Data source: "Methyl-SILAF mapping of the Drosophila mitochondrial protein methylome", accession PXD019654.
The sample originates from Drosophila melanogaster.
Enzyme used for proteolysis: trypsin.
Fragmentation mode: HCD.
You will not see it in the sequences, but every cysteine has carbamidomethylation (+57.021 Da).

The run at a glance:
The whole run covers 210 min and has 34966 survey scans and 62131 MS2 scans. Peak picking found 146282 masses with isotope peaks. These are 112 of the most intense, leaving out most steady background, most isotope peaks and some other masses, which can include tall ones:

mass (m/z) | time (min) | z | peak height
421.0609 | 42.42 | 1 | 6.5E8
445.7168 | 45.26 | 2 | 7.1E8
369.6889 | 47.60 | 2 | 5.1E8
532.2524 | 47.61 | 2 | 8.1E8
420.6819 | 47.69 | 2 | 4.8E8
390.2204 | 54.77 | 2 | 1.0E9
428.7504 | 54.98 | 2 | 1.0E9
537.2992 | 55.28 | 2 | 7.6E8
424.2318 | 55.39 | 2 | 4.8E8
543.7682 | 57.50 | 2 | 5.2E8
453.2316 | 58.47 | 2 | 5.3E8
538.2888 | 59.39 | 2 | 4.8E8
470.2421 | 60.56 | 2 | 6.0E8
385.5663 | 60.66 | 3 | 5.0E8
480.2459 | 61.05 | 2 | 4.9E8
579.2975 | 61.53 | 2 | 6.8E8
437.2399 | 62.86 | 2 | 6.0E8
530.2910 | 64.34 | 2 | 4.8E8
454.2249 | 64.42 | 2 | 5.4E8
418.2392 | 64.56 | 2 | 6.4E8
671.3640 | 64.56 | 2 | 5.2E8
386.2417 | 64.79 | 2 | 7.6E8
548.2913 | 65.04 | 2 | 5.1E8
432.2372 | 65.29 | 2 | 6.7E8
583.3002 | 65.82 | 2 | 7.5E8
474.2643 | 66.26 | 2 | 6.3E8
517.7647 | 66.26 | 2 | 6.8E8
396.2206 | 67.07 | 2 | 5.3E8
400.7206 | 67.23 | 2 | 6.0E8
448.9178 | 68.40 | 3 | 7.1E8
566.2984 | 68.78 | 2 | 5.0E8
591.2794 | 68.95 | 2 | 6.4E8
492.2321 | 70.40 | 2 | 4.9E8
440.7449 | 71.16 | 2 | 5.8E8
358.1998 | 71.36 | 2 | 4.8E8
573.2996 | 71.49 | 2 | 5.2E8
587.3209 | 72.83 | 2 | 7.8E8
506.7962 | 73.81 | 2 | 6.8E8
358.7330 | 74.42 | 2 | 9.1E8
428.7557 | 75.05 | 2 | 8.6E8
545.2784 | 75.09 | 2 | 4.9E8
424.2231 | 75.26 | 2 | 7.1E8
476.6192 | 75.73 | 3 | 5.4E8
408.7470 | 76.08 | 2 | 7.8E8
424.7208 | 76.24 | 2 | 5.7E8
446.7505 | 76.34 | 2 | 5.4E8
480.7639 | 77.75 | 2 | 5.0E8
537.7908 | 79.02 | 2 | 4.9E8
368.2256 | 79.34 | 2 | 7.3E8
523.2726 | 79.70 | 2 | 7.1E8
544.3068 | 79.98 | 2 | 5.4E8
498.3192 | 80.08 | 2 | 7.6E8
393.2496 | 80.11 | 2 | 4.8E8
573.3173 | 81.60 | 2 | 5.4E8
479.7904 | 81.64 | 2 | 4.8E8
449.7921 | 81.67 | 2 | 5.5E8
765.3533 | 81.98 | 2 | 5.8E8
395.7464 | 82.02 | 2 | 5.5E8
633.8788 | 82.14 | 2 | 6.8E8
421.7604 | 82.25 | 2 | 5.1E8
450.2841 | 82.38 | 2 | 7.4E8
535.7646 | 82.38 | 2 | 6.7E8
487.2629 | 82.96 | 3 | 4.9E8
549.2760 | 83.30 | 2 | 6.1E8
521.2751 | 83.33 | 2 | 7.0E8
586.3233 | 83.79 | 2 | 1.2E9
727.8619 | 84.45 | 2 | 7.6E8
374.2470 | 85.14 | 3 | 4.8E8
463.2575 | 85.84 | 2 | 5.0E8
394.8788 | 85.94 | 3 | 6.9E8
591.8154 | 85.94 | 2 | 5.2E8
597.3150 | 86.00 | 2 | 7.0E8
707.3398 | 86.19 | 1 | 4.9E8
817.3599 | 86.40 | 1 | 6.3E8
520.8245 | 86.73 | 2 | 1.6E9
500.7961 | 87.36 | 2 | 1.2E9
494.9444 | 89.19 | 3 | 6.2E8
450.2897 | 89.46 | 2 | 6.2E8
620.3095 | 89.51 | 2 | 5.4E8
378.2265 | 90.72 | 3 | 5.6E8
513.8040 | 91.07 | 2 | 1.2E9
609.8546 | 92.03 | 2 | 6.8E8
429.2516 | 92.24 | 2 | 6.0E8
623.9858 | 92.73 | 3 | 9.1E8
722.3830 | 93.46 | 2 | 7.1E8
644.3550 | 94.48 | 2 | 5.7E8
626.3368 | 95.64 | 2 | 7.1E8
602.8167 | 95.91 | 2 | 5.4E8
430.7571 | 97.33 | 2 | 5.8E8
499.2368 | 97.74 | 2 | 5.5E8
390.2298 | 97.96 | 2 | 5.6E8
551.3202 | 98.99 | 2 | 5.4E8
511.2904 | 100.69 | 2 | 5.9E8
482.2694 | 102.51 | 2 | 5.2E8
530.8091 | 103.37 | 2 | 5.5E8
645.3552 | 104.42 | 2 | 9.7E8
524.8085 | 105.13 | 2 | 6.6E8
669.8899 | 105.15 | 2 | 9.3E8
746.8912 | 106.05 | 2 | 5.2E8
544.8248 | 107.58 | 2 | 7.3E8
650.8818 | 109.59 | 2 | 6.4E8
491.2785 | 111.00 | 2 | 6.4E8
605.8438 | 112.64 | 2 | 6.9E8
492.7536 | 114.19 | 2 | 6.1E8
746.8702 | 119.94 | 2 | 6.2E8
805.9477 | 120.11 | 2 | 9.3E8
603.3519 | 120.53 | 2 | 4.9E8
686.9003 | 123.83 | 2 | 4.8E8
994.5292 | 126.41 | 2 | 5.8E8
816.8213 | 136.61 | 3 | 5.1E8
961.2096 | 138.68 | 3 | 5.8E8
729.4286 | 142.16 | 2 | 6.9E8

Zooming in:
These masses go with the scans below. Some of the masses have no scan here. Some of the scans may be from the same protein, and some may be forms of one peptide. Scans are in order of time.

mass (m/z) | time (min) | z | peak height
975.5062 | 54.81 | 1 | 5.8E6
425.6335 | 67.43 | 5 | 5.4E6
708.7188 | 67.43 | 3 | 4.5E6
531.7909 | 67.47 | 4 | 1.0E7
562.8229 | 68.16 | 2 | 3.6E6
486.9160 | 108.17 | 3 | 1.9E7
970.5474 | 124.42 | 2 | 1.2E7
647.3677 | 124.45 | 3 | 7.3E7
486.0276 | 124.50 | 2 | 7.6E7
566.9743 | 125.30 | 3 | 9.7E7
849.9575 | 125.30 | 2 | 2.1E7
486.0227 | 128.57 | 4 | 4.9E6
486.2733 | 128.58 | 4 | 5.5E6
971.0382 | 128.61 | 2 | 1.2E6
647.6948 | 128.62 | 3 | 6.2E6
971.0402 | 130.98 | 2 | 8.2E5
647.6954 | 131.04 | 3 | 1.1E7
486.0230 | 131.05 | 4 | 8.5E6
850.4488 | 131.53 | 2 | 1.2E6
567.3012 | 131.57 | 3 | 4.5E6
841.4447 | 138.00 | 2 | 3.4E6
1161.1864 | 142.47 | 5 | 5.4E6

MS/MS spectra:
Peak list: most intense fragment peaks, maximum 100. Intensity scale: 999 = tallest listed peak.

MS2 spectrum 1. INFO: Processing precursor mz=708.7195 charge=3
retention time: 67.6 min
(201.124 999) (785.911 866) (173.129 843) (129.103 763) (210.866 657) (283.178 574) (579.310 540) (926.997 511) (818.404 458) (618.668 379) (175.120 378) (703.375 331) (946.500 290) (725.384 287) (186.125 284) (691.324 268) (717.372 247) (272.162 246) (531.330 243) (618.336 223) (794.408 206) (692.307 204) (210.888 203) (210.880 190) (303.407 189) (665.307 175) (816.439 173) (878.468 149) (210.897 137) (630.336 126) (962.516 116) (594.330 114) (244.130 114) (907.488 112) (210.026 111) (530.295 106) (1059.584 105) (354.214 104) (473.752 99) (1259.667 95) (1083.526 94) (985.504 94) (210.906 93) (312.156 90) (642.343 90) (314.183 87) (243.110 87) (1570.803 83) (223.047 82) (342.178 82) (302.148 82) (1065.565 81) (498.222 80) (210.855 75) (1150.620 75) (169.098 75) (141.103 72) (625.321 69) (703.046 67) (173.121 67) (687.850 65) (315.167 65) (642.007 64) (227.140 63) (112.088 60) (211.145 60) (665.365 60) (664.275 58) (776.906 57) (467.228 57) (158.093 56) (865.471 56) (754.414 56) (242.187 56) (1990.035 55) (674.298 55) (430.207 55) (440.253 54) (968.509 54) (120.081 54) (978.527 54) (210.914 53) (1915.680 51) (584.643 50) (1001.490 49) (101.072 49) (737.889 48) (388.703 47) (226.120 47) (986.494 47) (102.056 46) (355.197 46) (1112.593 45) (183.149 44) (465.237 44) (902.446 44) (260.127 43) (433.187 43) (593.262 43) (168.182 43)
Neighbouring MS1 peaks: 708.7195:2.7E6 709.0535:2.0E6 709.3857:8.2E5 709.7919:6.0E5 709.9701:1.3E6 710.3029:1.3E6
Possible peptides:
1. SLAPGKPVDAEIKN[Deamidated]GDKVER (99%)
Protein: Aconitate hydratase, mitochondrial (mAcon1, Q9VIE8)
Annotation:
* 102.06 = immonium E
* 112.09 = immonium R-NH3
* 141.10 = int AP-CO
* 158.09 = y1-NH3
* 169.10 = int AP
* 173.13 = a2
* 175.12 = y1
* 186.13 = int GK
* 201.12 = b2
* 226.12 = int APG
* 242.19 = int IK
* 244.13 = int KN[Deamidated]
* 272.16 = b3
* 283.18 = int PGK
* 312.16 = int PVD
* 315.17 = y5-NH3(2+)
* 354.21 = int APGK
* 440.25 = int KPVD
* 465.24 = y8-NH3(2+)
* 473.75 = y8(2+)
* 530.30 = y9(2+)
* 531.33 = y4
* 594.33 = int PGKPVD
* 618.34 = y17(3+)
* 618.67 = y17(3+) iso1
* 625.32 = int PVDAEI
* 630.34 = y11(2+)
* 687.85 = y12(2+)
* 703.05 = precursor-NH3(3+)
* 703.38 = y6
* 776.91 = y14-H2O(2+)
* 785.91 = y14(2+)
* 818.40 = y7
* 878.47 = y16(2+)
* 927.00 = y17(2+)
* 946.50 = y8
* 962.52 = y18(2+)
* 1059.58 = y9
* 1065.57 = b11
* 1259.67 = y11
* 1570.80 = y14

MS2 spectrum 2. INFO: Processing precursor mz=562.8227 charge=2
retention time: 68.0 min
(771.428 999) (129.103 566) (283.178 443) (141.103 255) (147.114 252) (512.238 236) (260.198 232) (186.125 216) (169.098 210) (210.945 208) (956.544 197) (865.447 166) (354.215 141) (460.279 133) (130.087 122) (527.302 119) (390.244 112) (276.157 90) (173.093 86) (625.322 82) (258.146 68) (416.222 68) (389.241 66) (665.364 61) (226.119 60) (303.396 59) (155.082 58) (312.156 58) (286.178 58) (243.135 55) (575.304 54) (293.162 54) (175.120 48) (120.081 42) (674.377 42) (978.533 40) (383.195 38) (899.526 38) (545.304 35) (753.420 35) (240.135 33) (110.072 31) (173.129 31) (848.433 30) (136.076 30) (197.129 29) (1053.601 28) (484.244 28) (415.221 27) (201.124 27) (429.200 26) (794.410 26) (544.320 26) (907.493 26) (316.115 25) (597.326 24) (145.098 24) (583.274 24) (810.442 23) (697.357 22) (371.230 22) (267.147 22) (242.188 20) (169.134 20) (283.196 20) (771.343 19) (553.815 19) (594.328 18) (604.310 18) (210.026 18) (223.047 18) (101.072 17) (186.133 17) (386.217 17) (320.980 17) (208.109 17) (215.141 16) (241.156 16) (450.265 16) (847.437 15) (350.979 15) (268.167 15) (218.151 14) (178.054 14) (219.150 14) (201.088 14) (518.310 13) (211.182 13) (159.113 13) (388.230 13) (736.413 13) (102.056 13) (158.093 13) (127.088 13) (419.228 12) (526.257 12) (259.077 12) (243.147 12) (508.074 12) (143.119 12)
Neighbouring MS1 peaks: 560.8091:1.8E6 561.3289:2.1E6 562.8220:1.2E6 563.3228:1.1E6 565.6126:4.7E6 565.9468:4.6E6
Possible peptides:
1. APGKPVDAEIK (99%)
Protein: Aconitate hydratase, mitochondrial (mAcon1, Q9VIE8)
Annotation:
* 102.06 = immonium E
* 127.09 = int PG-CO
* 129.10 = y1-H2O
* 130.09 = y1-NH3
* 141.10 = a2
* 147.11 = y1
* 155.08 = int PG
* 169.10 = b2
* 169.13 = int PV-CO
* 173.09 = int AE-CO
* 186.13 = int GK
* 197.13 = int PV
* 201.09 = int AE
* 208.11 = b3-H2O
* 215.14 = int EI-CO
* 226.12 = b3
* 242.19 = y2-H2O
* 243.14 = int EI
* 260.20 = y2
* 283.18 = int PGK
* 312.16 = int PVD
* 316.12 = int DAE
* 354.22 = b4
* 371.23 = y3-H2O
* 383.20 = int PVDA
* 386.22 = y7(2+)
* 389.24 = y3
* 429.20 = int DAEI
* 450.27 = y8(2+)
* 460.28 = y4
* 512.24 = int PVDAE
* 527.30 = y10(2+)
* 553.82 = precursor-H2O(2+)
* 575.30 = y5
* 594.33 = int PGKPVD
* 625.32 = int PVDAEI
* 665.36 = b7
* 674.38 = y6
* 753.42 = y7-H2O
* 771.43 = y7
* 847.44 = b9-H2O
* 865.45 = b9
* 899.53 = y8
* 956.54 = y9
* 978.53 = b10
* 1053.60 = y10

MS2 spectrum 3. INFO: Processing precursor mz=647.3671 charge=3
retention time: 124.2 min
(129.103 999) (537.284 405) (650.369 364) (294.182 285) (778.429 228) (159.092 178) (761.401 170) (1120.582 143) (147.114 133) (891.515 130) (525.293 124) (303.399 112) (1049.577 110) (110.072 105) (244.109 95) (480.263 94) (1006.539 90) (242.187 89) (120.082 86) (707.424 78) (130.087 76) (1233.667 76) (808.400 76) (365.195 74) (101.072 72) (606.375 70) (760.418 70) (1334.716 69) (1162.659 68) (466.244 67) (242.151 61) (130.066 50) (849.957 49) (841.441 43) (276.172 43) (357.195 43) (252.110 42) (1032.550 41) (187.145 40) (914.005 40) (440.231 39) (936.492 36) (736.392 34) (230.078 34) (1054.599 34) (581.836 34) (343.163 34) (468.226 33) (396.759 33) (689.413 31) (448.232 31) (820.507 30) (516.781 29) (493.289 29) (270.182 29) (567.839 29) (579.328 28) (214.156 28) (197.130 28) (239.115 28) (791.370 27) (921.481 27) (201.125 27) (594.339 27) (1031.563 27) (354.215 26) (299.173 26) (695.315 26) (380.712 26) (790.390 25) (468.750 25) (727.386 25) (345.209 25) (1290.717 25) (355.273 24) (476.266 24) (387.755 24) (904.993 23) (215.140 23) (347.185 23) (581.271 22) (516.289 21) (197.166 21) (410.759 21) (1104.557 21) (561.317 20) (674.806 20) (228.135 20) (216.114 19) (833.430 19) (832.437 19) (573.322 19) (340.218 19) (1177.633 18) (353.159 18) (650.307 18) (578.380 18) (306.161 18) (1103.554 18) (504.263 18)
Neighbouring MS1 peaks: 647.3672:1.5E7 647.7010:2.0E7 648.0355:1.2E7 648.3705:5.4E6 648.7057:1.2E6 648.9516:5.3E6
Possible peptides:
1. IKLNHTLNDLQIGWFK (99%)
Protein: Aconitate hydratase, mitochondrial (mAcon1, Q9VIE8)
Annotation:
* 101.07 = immonium Q
* 110.07 = immonium H
* 120.08 = immonium F
* 129.10 = y1-H2O
* 130.09 = y1-NH3
* 147.11 = y1
* 159.09 = immonium W
* 187.15 = int TL-CO
* 197.13 = int TL-H2O
* 214.16 = int LQ-CO
* 215.14 = int TL
* 216.11 = int GW-CO
* 228.14 = int LN
* 230.08 = int ND
* 239.12 = int HT
* 242.15 = int LQ
* 242.19 = b2
* 244.11 = int GW
* 252.11 = int NH
* 276.17 = y2-H2O
* 294.18 = y2
* 299.17 = int QIG
* 343.16 = int LND
* 345.21 = b6-H2O(2+)
* 353.16 = int NHT
* 354.22 = b6(2+)
* 355.27 = b3
* 357.20 = int IGW
* 365.20 = int LNH
* 410.76 = b7(2+)
* 466.24 = int LNHT
* 480.26 = y3
* 493.29 = int KLNH
* 504.26 = int IGWF
* 516.29 = b9-H2O(2+)
* 516.78 = b9-NH3(2+)
* 525.29 = b9(2+)
* 537.28 = y4
* 573.32 = b10-NH3(2+)
* 578.38 = a5
* 581.84 = b10(2+)
* 606.38 = b5
* 650.37 = y5
* 689.41 = b6-H2O
* 707.42 = b6
* 727.39 = y12-H2O(2+)
* 736.39 = y12(2+)
* 761.40 = y6-NH3
* 778.43 = y6
* 820.51 = b7
* 841.44 = y14-NH3(2+)
* 849.96 = y14(2+)
* 891.52 = y7
* 904.99 = y15-H2O(2+)
* 914.01 = y15(2+)
* 1006.54 = y8
* 1031.56 = b9-H2O
* 1032.55 = b9-NH3
* 1049.58 = b9
* 1103.55 = y9-NH3
* 1104.56 = y9-NH3 iso1
* 1120.58 = y9
* 1162.66 = b10
* 1233.67 = y10
* 1290.72 = b11
* 1334.72 = y11

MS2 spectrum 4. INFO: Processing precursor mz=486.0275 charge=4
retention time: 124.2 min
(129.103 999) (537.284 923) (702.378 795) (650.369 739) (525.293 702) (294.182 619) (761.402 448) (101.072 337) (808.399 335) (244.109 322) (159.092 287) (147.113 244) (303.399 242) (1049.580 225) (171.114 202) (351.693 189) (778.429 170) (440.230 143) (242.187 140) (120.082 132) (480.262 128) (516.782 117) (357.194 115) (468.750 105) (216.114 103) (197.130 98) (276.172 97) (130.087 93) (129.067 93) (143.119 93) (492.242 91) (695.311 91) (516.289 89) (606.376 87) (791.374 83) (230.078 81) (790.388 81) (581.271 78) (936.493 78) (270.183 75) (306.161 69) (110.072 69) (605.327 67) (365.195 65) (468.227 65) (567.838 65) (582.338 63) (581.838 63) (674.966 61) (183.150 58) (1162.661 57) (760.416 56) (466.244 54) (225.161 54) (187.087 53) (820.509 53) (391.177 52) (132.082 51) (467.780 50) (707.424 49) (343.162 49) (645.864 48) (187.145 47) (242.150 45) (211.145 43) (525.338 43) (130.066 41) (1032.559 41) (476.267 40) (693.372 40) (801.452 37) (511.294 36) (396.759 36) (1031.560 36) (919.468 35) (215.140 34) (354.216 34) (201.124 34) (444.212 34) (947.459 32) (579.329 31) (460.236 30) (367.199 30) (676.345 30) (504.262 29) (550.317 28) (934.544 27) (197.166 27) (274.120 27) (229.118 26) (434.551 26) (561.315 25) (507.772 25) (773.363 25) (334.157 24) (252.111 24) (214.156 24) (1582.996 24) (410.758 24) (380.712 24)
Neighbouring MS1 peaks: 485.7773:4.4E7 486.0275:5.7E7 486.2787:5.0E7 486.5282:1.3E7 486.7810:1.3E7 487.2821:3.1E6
Possible peptides:
1. IKLNHTLNDLQIGWFK as its M+1 isotope (99%)
Protein: Aconitate hydratase, mitochondrial (mAcon1, Q9VIE8)
Annotation:
* 101.07 = immonium Q
* 110.07 = immonium H
* 120.08 = immonium F
* 129.10 = y1-H2O
* 130.09 = y1-NH3
* 143.12 = int IG-CO
* 147.11 = y1
* 159.09 = immonium W
* 171.11 = int IG
* 187.15 = int TL-CO
* 197.13 = int TL-H2O
* 201.12 = int DL-CO
* 214.16 = int LQ-CO
* 215.14 = int TL
* 216.11 = int GW-CO
* 225.16 = b2-NH3
* 229.12 = int DL
* 230.08 = int ND
* 242.15 = int LQ
* 242.19 = b2
* 244.11 = int GW
* 252.11 = int NH
* 276.17 = y2-H2O
* 294.18 = y2
* 306.16 = int WF-CO
* 334.16 = int WF
* 343.16 = int LND
* 354.22 = b6(2+)
* 357.19 = int IGW
* 365.20 = int LNH
* 391.18 = int GWF
* 410.76 = b7(2+)
* 444.21 = int TLND
* 466.24 = int LNHT
* 467.78 = b8(2+)
* 480.26 = y3
* 504.26 = int IGWF
* 516.29 = b9-H2O(2+)
* 516.78 = b9-NH3(2+)
* 525.29 = b9(2+)
* 537.28 = y4
* 581.84 = b10(2+)
* 582.34 = b10(2+) iso1
* 606.38 = b5
* 645.86 = b11(2+)
* 650.37 = y5
* 707.42 = b6
* 761.40 = y6-NH3
* 778.43 = y6
* 820.51 = b7
* 934.54 = b8
* 1031.56 = b9-H2O
* 1032.56 = b9-NH3
* 1049.58 = b9
* 1162.66 = b10

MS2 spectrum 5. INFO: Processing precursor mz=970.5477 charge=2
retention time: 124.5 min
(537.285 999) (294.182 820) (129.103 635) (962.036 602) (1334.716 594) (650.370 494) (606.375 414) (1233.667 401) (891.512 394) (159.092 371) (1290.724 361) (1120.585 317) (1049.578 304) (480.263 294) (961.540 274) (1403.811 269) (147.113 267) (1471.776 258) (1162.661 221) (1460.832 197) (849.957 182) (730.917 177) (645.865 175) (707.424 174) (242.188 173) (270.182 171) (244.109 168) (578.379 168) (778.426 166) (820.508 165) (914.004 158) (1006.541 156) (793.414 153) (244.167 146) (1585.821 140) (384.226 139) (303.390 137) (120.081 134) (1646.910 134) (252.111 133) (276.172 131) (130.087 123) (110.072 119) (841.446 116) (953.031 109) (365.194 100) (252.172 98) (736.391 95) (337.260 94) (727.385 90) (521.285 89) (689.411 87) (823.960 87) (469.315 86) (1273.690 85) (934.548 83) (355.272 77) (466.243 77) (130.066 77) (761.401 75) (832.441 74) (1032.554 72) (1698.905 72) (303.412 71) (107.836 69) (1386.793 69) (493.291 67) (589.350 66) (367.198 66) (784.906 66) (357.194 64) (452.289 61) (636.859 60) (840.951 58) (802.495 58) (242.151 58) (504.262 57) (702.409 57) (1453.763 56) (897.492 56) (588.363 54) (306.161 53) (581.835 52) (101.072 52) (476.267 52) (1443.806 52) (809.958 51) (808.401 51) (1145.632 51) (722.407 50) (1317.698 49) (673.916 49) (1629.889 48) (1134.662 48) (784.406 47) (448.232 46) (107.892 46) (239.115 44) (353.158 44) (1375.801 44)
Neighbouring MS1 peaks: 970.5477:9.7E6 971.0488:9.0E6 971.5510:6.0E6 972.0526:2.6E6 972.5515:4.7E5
The same neutral mass as scan 3, at another charge and at about the same time. Recurring here: scan 3's y7, y8, y9, y10, y11, y12(2+), y14(2+) and y15(2+).
Possible peptides:
1. IKLNHTLNDLQIGWFK (99%)
Protein: Aconitate hydratase, mitochondrial (mAcon1, Q9VIE8)
Annotation:
* 101.07 = immonium Q
* 110.07 = immonium H
* 120.08 = immonium F
* 129.10 = y1-H2O
* 130.09 = y1-NH3
* 147.11 = y1
* 159.09 = immonium W
* 239.12 = int HT
* 242.15 = int LQ
* 242.19 = b2
* 244.11 = int GW
* 252.11 = int NH
* 276.17 = y2-H2O
* 294.18 = y2
* 337.26 = b3-H2O
* 353.16 = int NHT
* 355.27 = b3
* 357.19 = int IGW
* 365.19 = int LNH
* 452.29 = b4-NH3
* 466.24 = int LNHT
* 469.32 = b4
* 480.26 = y3
* 493.29 = int KLNH
* 504.26 = int IGWF
* 537.29 = y4
* 578.38 = a5
* 581.84 = b10(2+)
* 588.36 = b5-H2O
* 589.35 = b5-NH3
* 606.38 = b5
* 636.86 = b11-H2O(2+)
* 645.87 = b11(2+)
* 650.37 = y5
* 689.41 = b6-H2O
* 702.41 = b12(2+)
* 707.42 = b6
* 722.41 = b13-NH3(2+)
* 727.39 = y12-H2O(2+)
* 730.92 = b13(2+)
* 736.39 = y12(2+)
* 761.40 = y6-NH3
* 778.43 = y6
* 784.41 = y13-H2O(2+)
* 784.91 = y13-NH3(2+)
* 793.41 = y13(2+)
* 802.50 = b7-H2O
* 820.51 = b7
* 823.96 = b14(2+)
* 840.95 = y14-H2O(2+)
* 841.45 = y14-NH3(2+)
* 849.96 = y14(2+)
* 891.51 = y7
* 897.49 = b15(2+)
* 914.00 = y15(2+)
* 934.55 = b8
* 961.54 = precursor-H2O(2+)
* 962.04 = precursor-NH3(2+)
* 1006.54 = y8
* 1032.55 = b9-NH3
* 1049.58 = b9
* 1120.59 = y9
* 1134.66 = a10
* 1145.63 = b10-NH3
* 1162.66 = b10
* 1233.67 = y10
* 1273.69 = b11-NH3
* 1290.72 = b11
* 1317.70 = y11-NH3
* 1334.72 = y11
* 1386.79 = b12-NH3
* 1403.81 = b12
* 1443.81 = b13-NH3
* 1453.76 = y12-H2O
* 1460.83 = b13
* 1471.78 = y12
* 1585.82 = y13
* 1629.89 = b14-NH3
* 1646.91 = b14
* 1698.91 = y14

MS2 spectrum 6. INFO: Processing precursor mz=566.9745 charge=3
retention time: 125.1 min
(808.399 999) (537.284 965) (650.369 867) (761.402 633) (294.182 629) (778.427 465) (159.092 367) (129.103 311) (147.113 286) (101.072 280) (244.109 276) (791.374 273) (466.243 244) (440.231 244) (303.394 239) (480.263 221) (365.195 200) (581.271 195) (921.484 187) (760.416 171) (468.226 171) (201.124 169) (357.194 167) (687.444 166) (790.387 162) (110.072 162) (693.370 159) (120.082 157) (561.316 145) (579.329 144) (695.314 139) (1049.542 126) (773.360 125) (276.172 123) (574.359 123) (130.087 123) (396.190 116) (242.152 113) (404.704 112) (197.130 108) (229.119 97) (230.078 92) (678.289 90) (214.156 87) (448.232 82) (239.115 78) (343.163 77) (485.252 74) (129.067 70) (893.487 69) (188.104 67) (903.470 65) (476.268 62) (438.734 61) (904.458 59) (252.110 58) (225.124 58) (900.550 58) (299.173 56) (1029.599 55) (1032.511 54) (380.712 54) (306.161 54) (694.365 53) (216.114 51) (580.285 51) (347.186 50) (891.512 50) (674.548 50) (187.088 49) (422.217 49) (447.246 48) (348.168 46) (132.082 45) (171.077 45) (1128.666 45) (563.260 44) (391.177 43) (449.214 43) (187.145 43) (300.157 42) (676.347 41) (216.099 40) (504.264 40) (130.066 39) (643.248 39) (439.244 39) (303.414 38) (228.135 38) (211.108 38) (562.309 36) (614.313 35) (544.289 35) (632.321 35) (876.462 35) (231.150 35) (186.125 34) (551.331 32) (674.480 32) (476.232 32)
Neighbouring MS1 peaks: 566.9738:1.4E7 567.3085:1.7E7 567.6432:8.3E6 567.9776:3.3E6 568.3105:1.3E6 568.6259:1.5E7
Compared with scan 3, this peptide measures about 241.18 Da lighter. Shared peaks include scan 3's y1, y2, y3, y4, y5, y6 and y7. Moved by the same mass, divided by the ion's charge: scan 3's b5 to 365.20 (b3 here), b6 to 466.24 (b4 here), b7 to 579.33 (b5 here), b9 to 808.40 (b7 here), b9(2+) to 404.70 (b7(2+) here).
Possible peptides:
1. LNHTLNDLQIGWFK (99%)
Protein: Aconitate hydratase, mitochondrial (mAcon1, Q9VIE8)
Annotation:
* 101.07 = immonium Q
* 110.07 = immonium H
* 120.08 = immonium F
* 129.10 = y1-H2O
* 130.09 = y1-NH3
* 147.11 = y1
* 159.09 = immonium W
* 201.12 = int DL-CO
* 211.11 = b2-NH3
* 214.16 = int LQ-CO
* 216.11 = int GW-CO
* 228.14 = b2
* 229.12 = int DL
* 230.08 = int ND
* 239.12 = int HT
* 242.15 = int LQ
* 244.11 = int GW
* 252.11 = int NH
* 276.17 = y2-H2O
* 294.18 = y2
* 299.17 = int QIG
* 343.16 = int LND
* 347.19 = b6(2+)
* 348.17 = b3-NH3
* 357.19 = int IGW
* 365.20 = b3
* 391.18 = int GWF
* 396.19 = b7-NH3(2+)
* 404.70 = b7(2+)
* 448.23 = b4-H2O
* 449.21 = b4-NH3
* 466.24 = b4
* 480.26 = y3
* 485.25 = int QIGW
* 504.26 = int IGWF
* 537.28 = y4
* 551.33 = a5
* 561.32 = b5-H2O
* 579.33 = b5
* 650.37 = y5
* 676.35 = b6-NH3
* 693.37 = b6
* 694.37 = b12-H2O(2+)
* 761.40 = y6-NH3
* 778.43 = y6
* 790.39 = b7-H2O
* 791.37 = b7-NH3
* 808.40 = b7
* 891.51 = y7
* 893.49 = a8
* 903.47 = b8-H2O
* 904.46 = b8-NH3
* 921.48 = b8
* 1032.51 = b9-NH3
* 1049.54 = b9

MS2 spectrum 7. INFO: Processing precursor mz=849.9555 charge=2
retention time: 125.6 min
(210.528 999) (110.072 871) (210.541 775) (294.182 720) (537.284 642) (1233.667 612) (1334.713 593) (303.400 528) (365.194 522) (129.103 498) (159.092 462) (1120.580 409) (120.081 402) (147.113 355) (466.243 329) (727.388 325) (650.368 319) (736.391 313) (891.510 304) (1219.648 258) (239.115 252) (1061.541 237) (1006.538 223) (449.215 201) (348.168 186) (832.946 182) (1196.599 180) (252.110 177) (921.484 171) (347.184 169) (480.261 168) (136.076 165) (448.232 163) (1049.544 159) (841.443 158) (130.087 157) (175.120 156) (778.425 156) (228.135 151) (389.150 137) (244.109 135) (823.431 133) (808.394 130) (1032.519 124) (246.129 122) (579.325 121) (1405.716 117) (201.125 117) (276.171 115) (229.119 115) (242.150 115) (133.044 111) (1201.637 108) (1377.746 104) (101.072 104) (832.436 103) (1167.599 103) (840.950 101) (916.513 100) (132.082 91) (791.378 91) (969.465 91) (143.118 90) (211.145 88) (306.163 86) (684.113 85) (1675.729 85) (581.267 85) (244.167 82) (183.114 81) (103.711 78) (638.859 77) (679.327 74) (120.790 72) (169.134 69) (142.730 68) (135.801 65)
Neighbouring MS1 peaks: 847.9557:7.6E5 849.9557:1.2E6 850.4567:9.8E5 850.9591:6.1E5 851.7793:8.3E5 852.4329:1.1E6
Same neutral mass as scan 6, at another charge and at about the same time. Shared peaks include scan 6's b9, y1, y2, y3, y4, y5, y6 and y7.
Possible peptides:
1. LNHTLNDLQIGWFK (99%)
Protein: Aconitate hydratase, mitochondrial (mAcon1, Q9VIE8)
Annotation:
* 101.07 = immonium Q
* 110.07 = immonium H
* 120.08 = immonium F
* 129.10 = y1-H2O
* 130.09 = y1-NH3
* 147.11 = y1
* 159.09 = immonium W
* 201.13 = int DL-CO
* 228.14 = b2
* 229.12 = int DL
* 239.12 = int HT
* 242.15 = int LQ
* 244.11 = int GW
* 252.11 = int NH
* 276.17 = y2-H2O
* 294.18 = y2
* 347.18 = b3-H2O
* 348.17 = b3-NH3
* 365.19 = b3
* 448.23 = b4-H2O
* 449.22 = b4-NH3
* 466.24 = b4
* 480.26 = y3
* 537.28 = y4
* 579.33 = b5
* 650.37 = y5
* 727.39 = y12-H2O(2+)
* 736.39 = y12(2+)
* 778.43 = y6
* 791.38 = b7-NH3
* 808.39 = b7
* 840.95 = precursor-H2O(2+)
* 841.44 = precursor-NH3(2+)
* 891.51 = y7
* 921.48 = b8
* 1006.54 = y8
* 1032.52 = b9-NH3
* 1049.54 = b9
* 1120.58 = y9
* 1201.64 = b11-H2O
* 1219.65 = b11
* 1233.67 = y10
* 1334.71 = y11
* 1405.72 = b12

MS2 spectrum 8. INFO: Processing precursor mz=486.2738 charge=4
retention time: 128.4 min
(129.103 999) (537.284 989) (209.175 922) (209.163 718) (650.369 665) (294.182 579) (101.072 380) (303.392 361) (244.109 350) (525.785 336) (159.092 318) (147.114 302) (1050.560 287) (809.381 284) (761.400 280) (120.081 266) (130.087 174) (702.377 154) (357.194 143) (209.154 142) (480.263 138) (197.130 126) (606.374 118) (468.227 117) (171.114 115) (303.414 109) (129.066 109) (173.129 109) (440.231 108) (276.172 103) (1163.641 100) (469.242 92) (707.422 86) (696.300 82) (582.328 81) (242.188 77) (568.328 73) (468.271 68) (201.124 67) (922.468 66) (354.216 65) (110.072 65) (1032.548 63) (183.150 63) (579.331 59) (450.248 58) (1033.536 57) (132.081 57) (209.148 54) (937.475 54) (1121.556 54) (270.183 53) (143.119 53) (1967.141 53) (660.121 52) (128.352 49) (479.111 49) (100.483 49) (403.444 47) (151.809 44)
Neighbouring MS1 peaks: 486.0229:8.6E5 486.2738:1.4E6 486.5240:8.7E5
Possible peptides:
1. IKLNHTLN[Deamidated]DLQIGWFK as its M+1 isotope (90%)
Protein: Aconitate hydratase, mitochondrial (mAcon1, Q9VIE8)
Annotation:
* 101.07 = immonium Q
* 110.07 = immonium H
* 120.08 = immonium F
* 129.10 = y1-H2O
* 130.09 = y1-NH3
* 143.12 = int IG-CO
* 147.11 = y1
* 159.09 = immonium W
* 171.11 = int IG
* 242.19 = b2
* 244.11 = int GW
* 276.17 = y2-H2O
* 294.18 = y2
* 354.22 = b6(2+)
* 357.19 = int IGW
* 468.27 = b8(2+)
* 480.26 = y3
* 525.79 = b9(2+)
* 537.28 = y4
* 582.33 = b10(2+)
* 606.37 = b5
* 650.37 = y5
* 707.42 = b6
* 761.40 = y6-NH3
* 1032.55 = b9-H2O
* 1033.54 = b9-NH3
* 1050.56 = b9
* 1163.64 = b10

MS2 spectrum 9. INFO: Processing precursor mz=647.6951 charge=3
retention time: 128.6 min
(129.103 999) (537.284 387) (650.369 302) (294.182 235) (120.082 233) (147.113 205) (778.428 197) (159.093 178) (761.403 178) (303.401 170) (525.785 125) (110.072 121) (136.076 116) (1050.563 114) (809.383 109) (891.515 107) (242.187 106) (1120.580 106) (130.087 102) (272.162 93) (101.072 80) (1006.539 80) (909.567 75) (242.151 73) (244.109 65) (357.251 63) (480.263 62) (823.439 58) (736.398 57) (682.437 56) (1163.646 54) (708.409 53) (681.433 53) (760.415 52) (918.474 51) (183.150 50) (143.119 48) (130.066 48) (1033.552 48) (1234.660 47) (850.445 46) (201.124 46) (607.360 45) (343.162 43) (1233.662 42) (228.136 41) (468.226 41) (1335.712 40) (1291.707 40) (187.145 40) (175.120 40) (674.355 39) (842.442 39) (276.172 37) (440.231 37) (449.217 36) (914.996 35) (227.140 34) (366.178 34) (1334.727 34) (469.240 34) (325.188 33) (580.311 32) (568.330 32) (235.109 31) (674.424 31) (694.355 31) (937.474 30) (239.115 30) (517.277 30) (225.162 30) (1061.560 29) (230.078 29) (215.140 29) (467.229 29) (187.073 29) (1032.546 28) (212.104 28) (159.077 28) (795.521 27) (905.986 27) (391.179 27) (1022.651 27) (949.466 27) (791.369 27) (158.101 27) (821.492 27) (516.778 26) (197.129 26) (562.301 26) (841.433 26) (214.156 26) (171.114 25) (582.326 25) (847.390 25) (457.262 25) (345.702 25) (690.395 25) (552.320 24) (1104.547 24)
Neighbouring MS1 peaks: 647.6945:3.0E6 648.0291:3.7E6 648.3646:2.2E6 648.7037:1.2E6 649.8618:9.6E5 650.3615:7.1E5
Compared with scan 5, this peptide measures about 0.98 Da heavier. Recurring here: that scan's y5, y6, y7, y8, y9, y10, y11 and y12(2+). Shifted by that mass: that scan's b5 to 607.36, b6 to 708.41, b7 to 821.49, b9 to 1050.56, b10 to 1163.65.
Possible peptides:
1. IKLN[Deamidated]HTLNDLQIGWFK (95%)
Protein: Aconitate hydratase, mitochondrial (mAcon1, Q9VIE8)
Annotation:
* 101.07 = immonium Q
* 110.07 = immonium H
* 120.08 = immonium F
* 129.10 = y1-H2O
* 130.09 = y1-NH3
* 143.12 = int IG-CO
* 147.11 = y1
* 159.09 = immonium W
* 171.11 = int IG
* 187.15 = int TL-CO
* 197.13 = int TL-H2O
* 214.16 = int LQ-CO
* 215.14 = int TL
* 225.16 = b2-NH3
* 227.14 = b4-NH3(2+)
* 228.14 = int LN
* 230.08 = int ND
* 239.12 = int HT
* 242.15 = int LQ
* 242.19 = b2
* 244.11 = int GW
* 276.17 = y2-H2O
* 294.18 = y2
* 343.16 = int LND
* 345.70 = b6-H2O(2+)
* 366.18 = int LN[Deamidated]H
* 391.18 = int GWF
* 467.23 = int LN[Deamidated]HT
* 480.26 = y3
* 516.78 = b9-H2O(2+)
* 517.28 = b9-NH3(2+)
* 525.79 = b9(2+)
* 537.28 = y4
* 582.33 = b10(2+)
* 607.36 = b5
* 650.37 = y5
* 690.40 = b6-H2O
* 708.41 = b6
* 736.40 = y12(2+)
* 761.40 = y6-NH3
* 778.43 = y6
* 821.49 = b7
* 850.45 = y14(2+)
* 891.52 = y7
* 905.99 = y15-NH3(2+)
* 1006.54 = y8
* 1032.55 = b9-H2O
* 1050.56 = b9
* 1120.58 = y9
* 1163.65 = b10
* 1233.66 = y10
* 1234.66 = y10 iso1
* 1291.71 = b11
* 1334.73 = y11

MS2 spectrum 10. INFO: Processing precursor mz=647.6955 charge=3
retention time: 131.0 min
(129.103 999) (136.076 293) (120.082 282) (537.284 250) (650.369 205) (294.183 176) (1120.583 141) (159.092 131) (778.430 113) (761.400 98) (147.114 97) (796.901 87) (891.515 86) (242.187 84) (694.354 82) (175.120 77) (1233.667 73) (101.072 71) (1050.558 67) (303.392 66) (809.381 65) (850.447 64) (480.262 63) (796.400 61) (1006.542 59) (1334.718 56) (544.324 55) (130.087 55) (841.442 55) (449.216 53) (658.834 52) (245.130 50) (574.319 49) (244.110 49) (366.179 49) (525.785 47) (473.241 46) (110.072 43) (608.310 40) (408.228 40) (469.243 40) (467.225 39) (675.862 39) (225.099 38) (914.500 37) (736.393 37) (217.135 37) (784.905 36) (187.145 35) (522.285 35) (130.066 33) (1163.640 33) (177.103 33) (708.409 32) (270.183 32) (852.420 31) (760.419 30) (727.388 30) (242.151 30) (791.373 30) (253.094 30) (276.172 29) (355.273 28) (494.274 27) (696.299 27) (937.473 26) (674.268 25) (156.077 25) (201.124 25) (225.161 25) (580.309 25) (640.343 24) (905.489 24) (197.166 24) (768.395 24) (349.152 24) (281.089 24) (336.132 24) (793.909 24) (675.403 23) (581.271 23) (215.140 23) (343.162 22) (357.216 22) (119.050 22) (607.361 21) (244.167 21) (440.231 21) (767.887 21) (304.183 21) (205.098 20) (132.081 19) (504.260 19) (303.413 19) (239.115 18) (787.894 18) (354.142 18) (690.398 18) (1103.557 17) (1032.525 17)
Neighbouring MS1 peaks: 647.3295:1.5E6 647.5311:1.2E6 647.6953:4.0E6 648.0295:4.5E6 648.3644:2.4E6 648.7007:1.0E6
Same precursor as scan 9, but 2 min later. Shared peaks include scan 9's y6, y7, y8, y9, y10, y11, y12(2+) and y14(2+).
Possible peptides:
1. IKLN[Deamidated]HTLNDLQIGWFK (99%)
Protein: Aconitate hydratase, mitochondrial (mAcon1, Q9VIE8)
Annotation:
* 101.07 = immonium Q
* 110.07 = immonium H
* 120.08 = immonium F
* 129.10 = y1-H2O
* 130.09 = y1-NH3
* 147.11 = y1
* 159.09 = immonium W
* 187.15 = int TL-CO
* 215.14 = int TL
* 225.10 = int N[Deamidated]H-CO
* 225.16 = b2-NH3
* 239.12 = int HT
* 242.15 = int LQ
* 242.19 = b2
* 244.11 = int GW
* 253.09 = int N[Deamidated]H
* 276.17 = y2-H2O
* 294.18 = y2
* 304.18 = b5(2+)
* 336.13 = int N[Deamidated]HT-H2O
* 343.16 = int LND
* 354.14 = int N[Deamidated]HT
* 355.27 = b3
* 357.22 = int KLN[Deamidated]
* 366.18 = int LN[Deamidated]H
* 467.23 = int LN[Deamidated]HT
* 480.26 = y3
* 494.27 = int KLN[Deamidated]H
* 504.26 = int IGWF
* 525.79 = b9(2+)
* 537.28 = y4
* 607.36 = b5
* 650.37 = y5
* 690.40 = b6-H2O
* 708.41 = b6
* 727.39 = y12-H2O(2+)
* 736.39 = y12(2+)
* 761.40 = y6-NH3
* 778.43 = y6
* 784.91 = y13-H2O(2+)
* 793.91 = y13(2+)
* 841.44 = y14-H2O(2+)
* 850.45 = y14(2+)
* 891.52 = y7
* 905.49 = y15-H2O(2+)
* 914.50 = y15(2+)
* 1006.54 = y8
* 1050.56 = b9
* 1103.56 = y9-NH3
* 1120.58 = y9
* 1163.64 = b10
* 1233.67 = y10
* 1334.72 = y11

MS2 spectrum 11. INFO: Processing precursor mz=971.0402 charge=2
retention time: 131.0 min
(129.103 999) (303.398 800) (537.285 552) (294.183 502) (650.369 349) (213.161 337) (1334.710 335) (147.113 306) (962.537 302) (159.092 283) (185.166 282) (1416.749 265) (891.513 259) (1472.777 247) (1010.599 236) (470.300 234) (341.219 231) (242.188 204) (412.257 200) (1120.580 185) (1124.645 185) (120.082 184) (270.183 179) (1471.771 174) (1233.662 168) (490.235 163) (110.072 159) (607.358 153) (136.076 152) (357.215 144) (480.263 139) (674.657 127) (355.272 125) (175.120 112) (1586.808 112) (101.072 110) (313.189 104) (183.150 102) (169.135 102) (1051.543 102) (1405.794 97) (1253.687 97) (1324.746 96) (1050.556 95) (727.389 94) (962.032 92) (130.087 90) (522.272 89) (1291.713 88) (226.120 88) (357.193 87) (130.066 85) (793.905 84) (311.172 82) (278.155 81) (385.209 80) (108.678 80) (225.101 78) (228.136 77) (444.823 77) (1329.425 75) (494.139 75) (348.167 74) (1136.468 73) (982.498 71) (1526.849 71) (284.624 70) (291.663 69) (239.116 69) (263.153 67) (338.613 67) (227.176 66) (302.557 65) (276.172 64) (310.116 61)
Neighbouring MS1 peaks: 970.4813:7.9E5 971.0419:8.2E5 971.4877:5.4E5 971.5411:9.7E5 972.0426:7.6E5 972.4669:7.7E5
The same neutral mass as scan 10, in a different charge state and at about the same time. Recurring here: scan 10's y3, y4, y5, y7, y9, y10, y11 and y13(2+).
Possible peptides:
1. IKLN[Deamidated]HTLNDLQIGWFK (99%)
Protein: Aconitate hydratase, mitochondrial (mAcon1, Q9VIE8)
Annotation:
* 101.07 = immonium Q
* 110.07 = immonium H
* 120.08 = immonium F
* 129.10 = y1-H2O
* 130.09 = y1-NH3
* 147.11 = y1
* 159.09 = immonium W
* 228.14 = int LN
* 239.12 = int HT
* 242.19 = b2
* 276.17 = y2-H2O
* 294.18 = y2
* 355.27 = b3
* 357.19 = int IGW
* 357.22 = int KLN[Deamidated]
* 412.26 = int LQIG
* 470.30 = b4
* 480.26 = y3
* 537.29 = y4
* 607.36 = b5
* 650.37 = y5
* 727.39 = y12-H2O(2+)
* 793.91 = y13(2+)
* 891.51 = y7
* 962.03 = precursor-H2O(2+)
* 1050.56 = b9
* 1120.58 = y9
* 1233.66 = y10
* 1291.71 = b11
* 1334.71 = y11
* 1471.77 = y12
* 1472.78 = y12 iso1
* 1586.81 = y13

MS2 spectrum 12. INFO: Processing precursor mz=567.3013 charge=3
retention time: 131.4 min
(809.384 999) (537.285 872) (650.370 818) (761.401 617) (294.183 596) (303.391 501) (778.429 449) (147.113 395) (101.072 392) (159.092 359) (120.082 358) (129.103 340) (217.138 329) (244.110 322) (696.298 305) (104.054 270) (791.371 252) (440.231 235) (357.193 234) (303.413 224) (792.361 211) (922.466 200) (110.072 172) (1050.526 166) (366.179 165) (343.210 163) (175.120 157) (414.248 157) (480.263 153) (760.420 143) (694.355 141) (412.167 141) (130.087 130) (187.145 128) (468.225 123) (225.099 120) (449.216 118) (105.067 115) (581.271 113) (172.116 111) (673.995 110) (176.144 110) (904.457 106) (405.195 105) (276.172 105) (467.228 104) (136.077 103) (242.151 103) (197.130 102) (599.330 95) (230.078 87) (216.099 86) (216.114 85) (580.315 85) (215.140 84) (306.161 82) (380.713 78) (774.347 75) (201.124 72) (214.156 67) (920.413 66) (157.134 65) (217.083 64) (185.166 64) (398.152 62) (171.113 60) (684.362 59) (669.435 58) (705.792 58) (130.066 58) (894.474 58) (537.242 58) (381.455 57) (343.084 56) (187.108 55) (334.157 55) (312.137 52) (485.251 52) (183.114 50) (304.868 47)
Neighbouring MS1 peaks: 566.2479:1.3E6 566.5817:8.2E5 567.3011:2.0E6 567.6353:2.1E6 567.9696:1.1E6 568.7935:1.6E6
Compared with scan 6, the neutral mass is about 0.98 Da heavier. The peaks in common include that scan's y1, y2, y3, y4, y5 and y6. Moved by the same mass: that scan's b3 to 366.18, b4 to 467.23, b5 to 580.32, b6 to 694.36, b7 to 809.38.
Possible peptides:
1. LN[Deamidated]HTLNDLQIGWFK (95%)
Protein: Aconitate hydratase, mitochondrial (mAcon1, Q9VIE8)
Annotation:
* 101.07 = immonium Q
* 110.07 = immonium H
* 120.08 = immonium F
* 129.10 = y1-H2O
* 130.09 = y1-NH3
* 147.11 = y1
* 159.09 = immonium W
* 171.11 = int IG
* 187.15 = int TL-CO
* 197.13 = int TL-H2O
* 201.12 = a2
* 214.16 = int LQ-CO
* 215.14 = int TL
* 216.11 = int GW-CO
* 230.08 = int ND
* 242.15 = int LQ
* 244.11 = int GW
* 276.17 = y2-H2O
* 294.18 = y2
* 306.16 = int WF-CO
* 334.16 = int WF
* 357.19 = int IGW
* 366.18 = b3
* 405.20 = b7(2+)
* 449.22 = b4-H2O
* 467.23 = b4
* 480.26 = y3
* 485.25 = int QIGW
* 537.29 = y4
* 580.32 = b5
* 650.37 = y5
* 694.36 = b6
* 761.40 = y6-NH3
* 778.43 = y6
* 791.37 = b7-H2O
* 792.36 = b7-NH3
* 809.38 = b7
* 894.47 = a8
* 904.46 = b8-H2O
* 922.47 = b8
* 1050.53 = b9

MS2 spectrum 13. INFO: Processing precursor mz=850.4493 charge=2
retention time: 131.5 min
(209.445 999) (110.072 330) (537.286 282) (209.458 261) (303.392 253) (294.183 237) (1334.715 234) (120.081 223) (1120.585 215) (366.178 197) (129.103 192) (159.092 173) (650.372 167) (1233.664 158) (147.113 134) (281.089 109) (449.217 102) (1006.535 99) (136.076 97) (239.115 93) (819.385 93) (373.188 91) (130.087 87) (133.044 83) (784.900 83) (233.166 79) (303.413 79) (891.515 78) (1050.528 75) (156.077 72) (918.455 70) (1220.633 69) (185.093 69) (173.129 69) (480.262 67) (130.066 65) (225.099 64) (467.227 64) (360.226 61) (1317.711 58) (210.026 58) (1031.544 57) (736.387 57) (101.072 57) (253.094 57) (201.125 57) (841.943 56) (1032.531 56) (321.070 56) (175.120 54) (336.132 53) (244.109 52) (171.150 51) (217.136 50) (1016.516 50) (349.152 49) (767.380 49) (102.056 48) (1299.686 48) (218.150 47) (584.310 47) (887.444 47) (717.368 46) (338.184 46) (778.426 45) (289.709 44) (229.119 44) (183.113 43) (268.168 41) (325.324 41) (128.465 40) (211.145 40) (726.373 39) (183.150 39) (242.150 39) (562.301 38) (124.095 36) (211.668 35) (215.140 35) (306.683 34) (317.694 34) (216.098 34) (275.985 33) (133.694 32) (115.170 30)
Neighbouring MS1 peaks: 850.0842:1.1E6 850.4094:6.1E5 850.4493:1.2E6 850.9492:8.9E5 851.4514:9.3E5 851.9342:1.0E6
Same neutral mass as scan 12, at another charge and at about the same time. Recurring here: that scan's b4, b9, y1, y2, y3, y4, y5 and y6.
Possible peptides:
1. LN[Deamidated]HTLNDLQIGWFK (95%)
Protein: Aconitate hydratase, mitochondrial (mAcon1, Q9VIE8)
Annotation:
* 101.07 = immonium Q
* 110.07 = immonium H
* 120.08 = immonium F
* 129.10 = y1-H2O
* 130.09 = y1-NH3
* 147.11 = y1
* 159.09 = immonium W
* 201.13 = a2
* 215.14 = int TL
* 225.10 = int N[Deamidated]H-CO
* 229.12 = b2
* 239.12 = int HT
* 242.15 = int LQ
* 244.11 = int GW
* 253.09 = int N[Deamidated]H
* 294.18 = y2
* 338.18 = a3
* 349.15 = b3-NH3
* 366.18 = b3
* 449.22 = b4-H2O
* 467.23 = b4
* 480.26 = y3
* 537.29 = y4
* 562.30 = b5-H2O
* 650.37 = y5
* 736.39 = y12(2+)
* 778.43 = y6
* 784.90 = y13-H2O(2+)
* 841.94 = precursor-NH3(2+)
* 891.52 = y7
* 1006.54 = y8
* 1050.53 = b9
* 1120.59 = y9
* 1220.63 = b11
* 1233.66 = y10
* 1334.72 = y11

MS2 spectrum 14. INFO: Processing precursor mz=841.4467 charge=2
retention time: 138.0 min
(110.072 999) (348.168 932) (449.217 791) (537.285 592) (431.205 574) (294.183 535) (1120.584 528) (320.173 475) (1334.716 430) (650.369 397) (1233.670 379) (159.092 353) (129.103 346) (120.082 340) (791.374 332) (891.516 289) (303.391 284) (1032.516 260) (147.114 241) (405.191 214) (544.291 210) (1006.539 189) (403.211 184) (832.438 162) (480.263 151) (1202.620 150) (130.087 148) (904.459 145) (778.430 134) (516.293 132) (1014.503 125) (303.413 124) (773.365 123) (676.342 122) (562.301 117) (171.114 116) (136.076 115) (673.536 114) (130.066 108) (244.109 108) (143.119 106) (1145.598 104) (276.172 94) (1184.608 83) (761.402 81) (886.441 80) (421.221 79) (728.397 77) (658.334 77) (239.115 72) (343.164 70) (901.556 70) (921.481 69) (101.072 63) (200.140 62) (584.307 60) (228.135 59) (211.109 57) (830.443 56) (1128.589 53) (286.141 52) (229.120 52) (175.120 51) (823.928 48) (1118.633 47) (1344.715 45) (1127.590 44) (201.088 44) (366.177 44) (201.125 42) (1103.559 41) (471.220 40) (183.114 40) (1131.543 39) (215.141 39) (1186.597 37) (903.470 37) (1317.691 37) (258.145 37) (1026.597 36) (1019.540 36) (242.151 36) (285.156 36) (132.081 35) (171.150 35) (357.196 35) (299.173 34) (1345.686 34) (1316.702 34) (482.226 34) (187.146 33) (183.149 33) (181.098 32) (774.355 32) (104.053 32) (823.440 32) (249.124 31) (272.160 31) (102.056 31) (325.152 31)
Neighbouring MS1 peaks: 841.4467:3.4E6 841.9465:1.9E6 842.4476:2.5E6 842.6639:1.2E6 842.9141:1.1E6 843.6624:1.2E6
Against scan 7, this peptide measures about 17.02 Da lighter. Recurring here: that scan's y4, y5, y6, y7, y8, y9, y10 and y11. Shifted by that mass: scan 7's b3 to 348.17, b4 to 449.22, b5 to 562.30, b7 to 791.37, b8 to 904.46.
Possible peptides:
1. LN[Ammonia-loss]HTLNDLQIGWFK (70%)
2. anything else (30%)
Protein: Aconitate hydratase, mitochondrial (mAcon1, Q9VIE8), if the peptide is right
Annotation:
* 101.07 = immonium Q
* 110.07 = immonium H
* 120.08 = immonium F
* 129.10 = y1-H2O
* 130.09 = y1-NH3
* 143.12 = int IG-CO
* 147.11 = y1
* 159.09 = immonium W
* 171.11 = int IG
* 183.11 = a2
* 187.15 = int TL-CO
* 200.14 = int LN-CO
* 201.13 = int DL-CO
* 211.11 = b2
* 215.14 = int TL
* 228.14 = int LN
* 229.12 = int DL
* 239.12 = int HT
* 242.15 = int LQ
* 244.11 = int GW
* 276.17 = y2-H2O
* 294.18 = y2
* 299.17 = int QIG
* 320.17 = a3
* 343.16 = int LND
* 348.17 = b3
* 357.20 = int IGW
* 421.22 = a4
* 431.21 = b4-H2O
* 449.22 = b4
* 471.22 = int NDLQ
* 480.26 = y3
* 537.29 = y4
* 544.29 = b5-H2O
* 562.30 = b5
* 650.37 = y5
* 658.33 = b6-H2O
* 676.34 = b6
* 761.40 = y6-NH3
* 773.37 = b7-H2O
* 778.43 = y6
* 791.37 = b7
* 832.44 = precursor-H2O(2+)
* 886.44 = b8-H2O
* 891.52 = y7
* 904.46 = b8
* 1006.54 = y8
* 1014.50 = b9-H2O
* 1032.52 = b9
* 1103.56 = y9-NH3
* 1120.58 = y9
* 1127.59 = b10-H2O
* 1128.59 = b10-H2O iso1
* 1145.60 = b10
* 1184.61 = b11-H2O
* 1202.62 = b11
* 1233.67 = y10
* 1316.70 = y11-H2O
* 1317.69 = y11-NH3
* 1334.72 = y11

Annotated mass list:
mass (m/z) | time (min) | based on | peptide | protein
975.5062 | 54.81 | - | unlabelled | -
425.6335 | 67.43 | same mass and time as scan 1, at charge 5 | SLAPGKPVDAEIKN[Deamidated]GDKVER | mAcon1
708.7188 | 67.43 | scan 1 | SLAPGKPVDAEIKN[Deamidated]GDKVER | mAcon1
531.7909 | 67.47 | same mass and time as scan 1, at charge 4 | SLAPGKPVDAEIKN[Deamidated]GDKVER | mAcon1
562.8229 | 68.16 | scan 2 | APGKPVDAEIK | mAcon1
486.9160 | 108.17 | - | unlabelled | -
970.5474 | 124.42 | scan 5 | IKLNHTLNDLQIGWFK | mAcon1
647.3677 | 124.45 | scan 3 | IKLNHTLNDLQIGWFK | mAcon1
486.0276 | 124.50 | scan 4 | IKLNHTLNDLQIGWFK as its M+1 isotope | mAcon1
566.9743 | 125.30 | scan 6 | LNHTLNDLQIGWFK | mAcon1
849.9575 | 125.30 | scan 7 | LNHTLNDLQIGWFK | mAcon1
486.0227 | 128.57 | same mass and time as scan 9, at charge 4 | IKLN[Deamidated]HTLNDLQIGWFK | mAcon1
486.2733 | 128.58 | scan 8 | IKLNHTLN[Deamidated]DLQIGWFK as its M+1 isotope | mAcon1
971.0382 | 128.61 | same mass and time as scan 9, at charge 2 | IKLN[Deamidated]HTLNDLQIGWFK | mAcon1
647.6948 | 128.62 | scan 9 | IKLN[Deamidated]HTLNDLQIGWFK | mAcon1
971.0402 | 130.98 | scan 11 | IKLN[Deamidated]HTLNDLQIGWFK | mAcon1
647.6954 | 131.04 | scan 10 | IKLN[Deamidated]HTLNDLQIGWFK | mAcon1
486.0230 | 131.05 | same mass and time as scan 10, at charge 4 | IKLN[Deamidated]HTLNDLQIGWFK | mAcon1
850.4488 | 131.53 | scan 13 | LN[Deamidated]HTLNDLQIGWFK | mAcon1
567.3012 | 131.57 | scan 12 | LN[Deamidated]HTLNDLQIGWFK | mAcon1
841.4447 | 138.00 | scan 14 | LN[Ammonia-loss]HTLNDLQIGWFK (uncertain) | mAcon1, if the peptide is right
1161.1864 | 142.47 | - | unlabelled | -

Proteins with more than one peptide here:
- Scans 1, 2, 3, 4, 5, 6, 7, 8, 9, 10, 11, 12 and 13: 4 peptides of Aconitate hydratase, mitochondrial (mAcon1, Q9VIE8). These scans cover residues 739-774 of its 787 residues. Scan 14 may belong here too.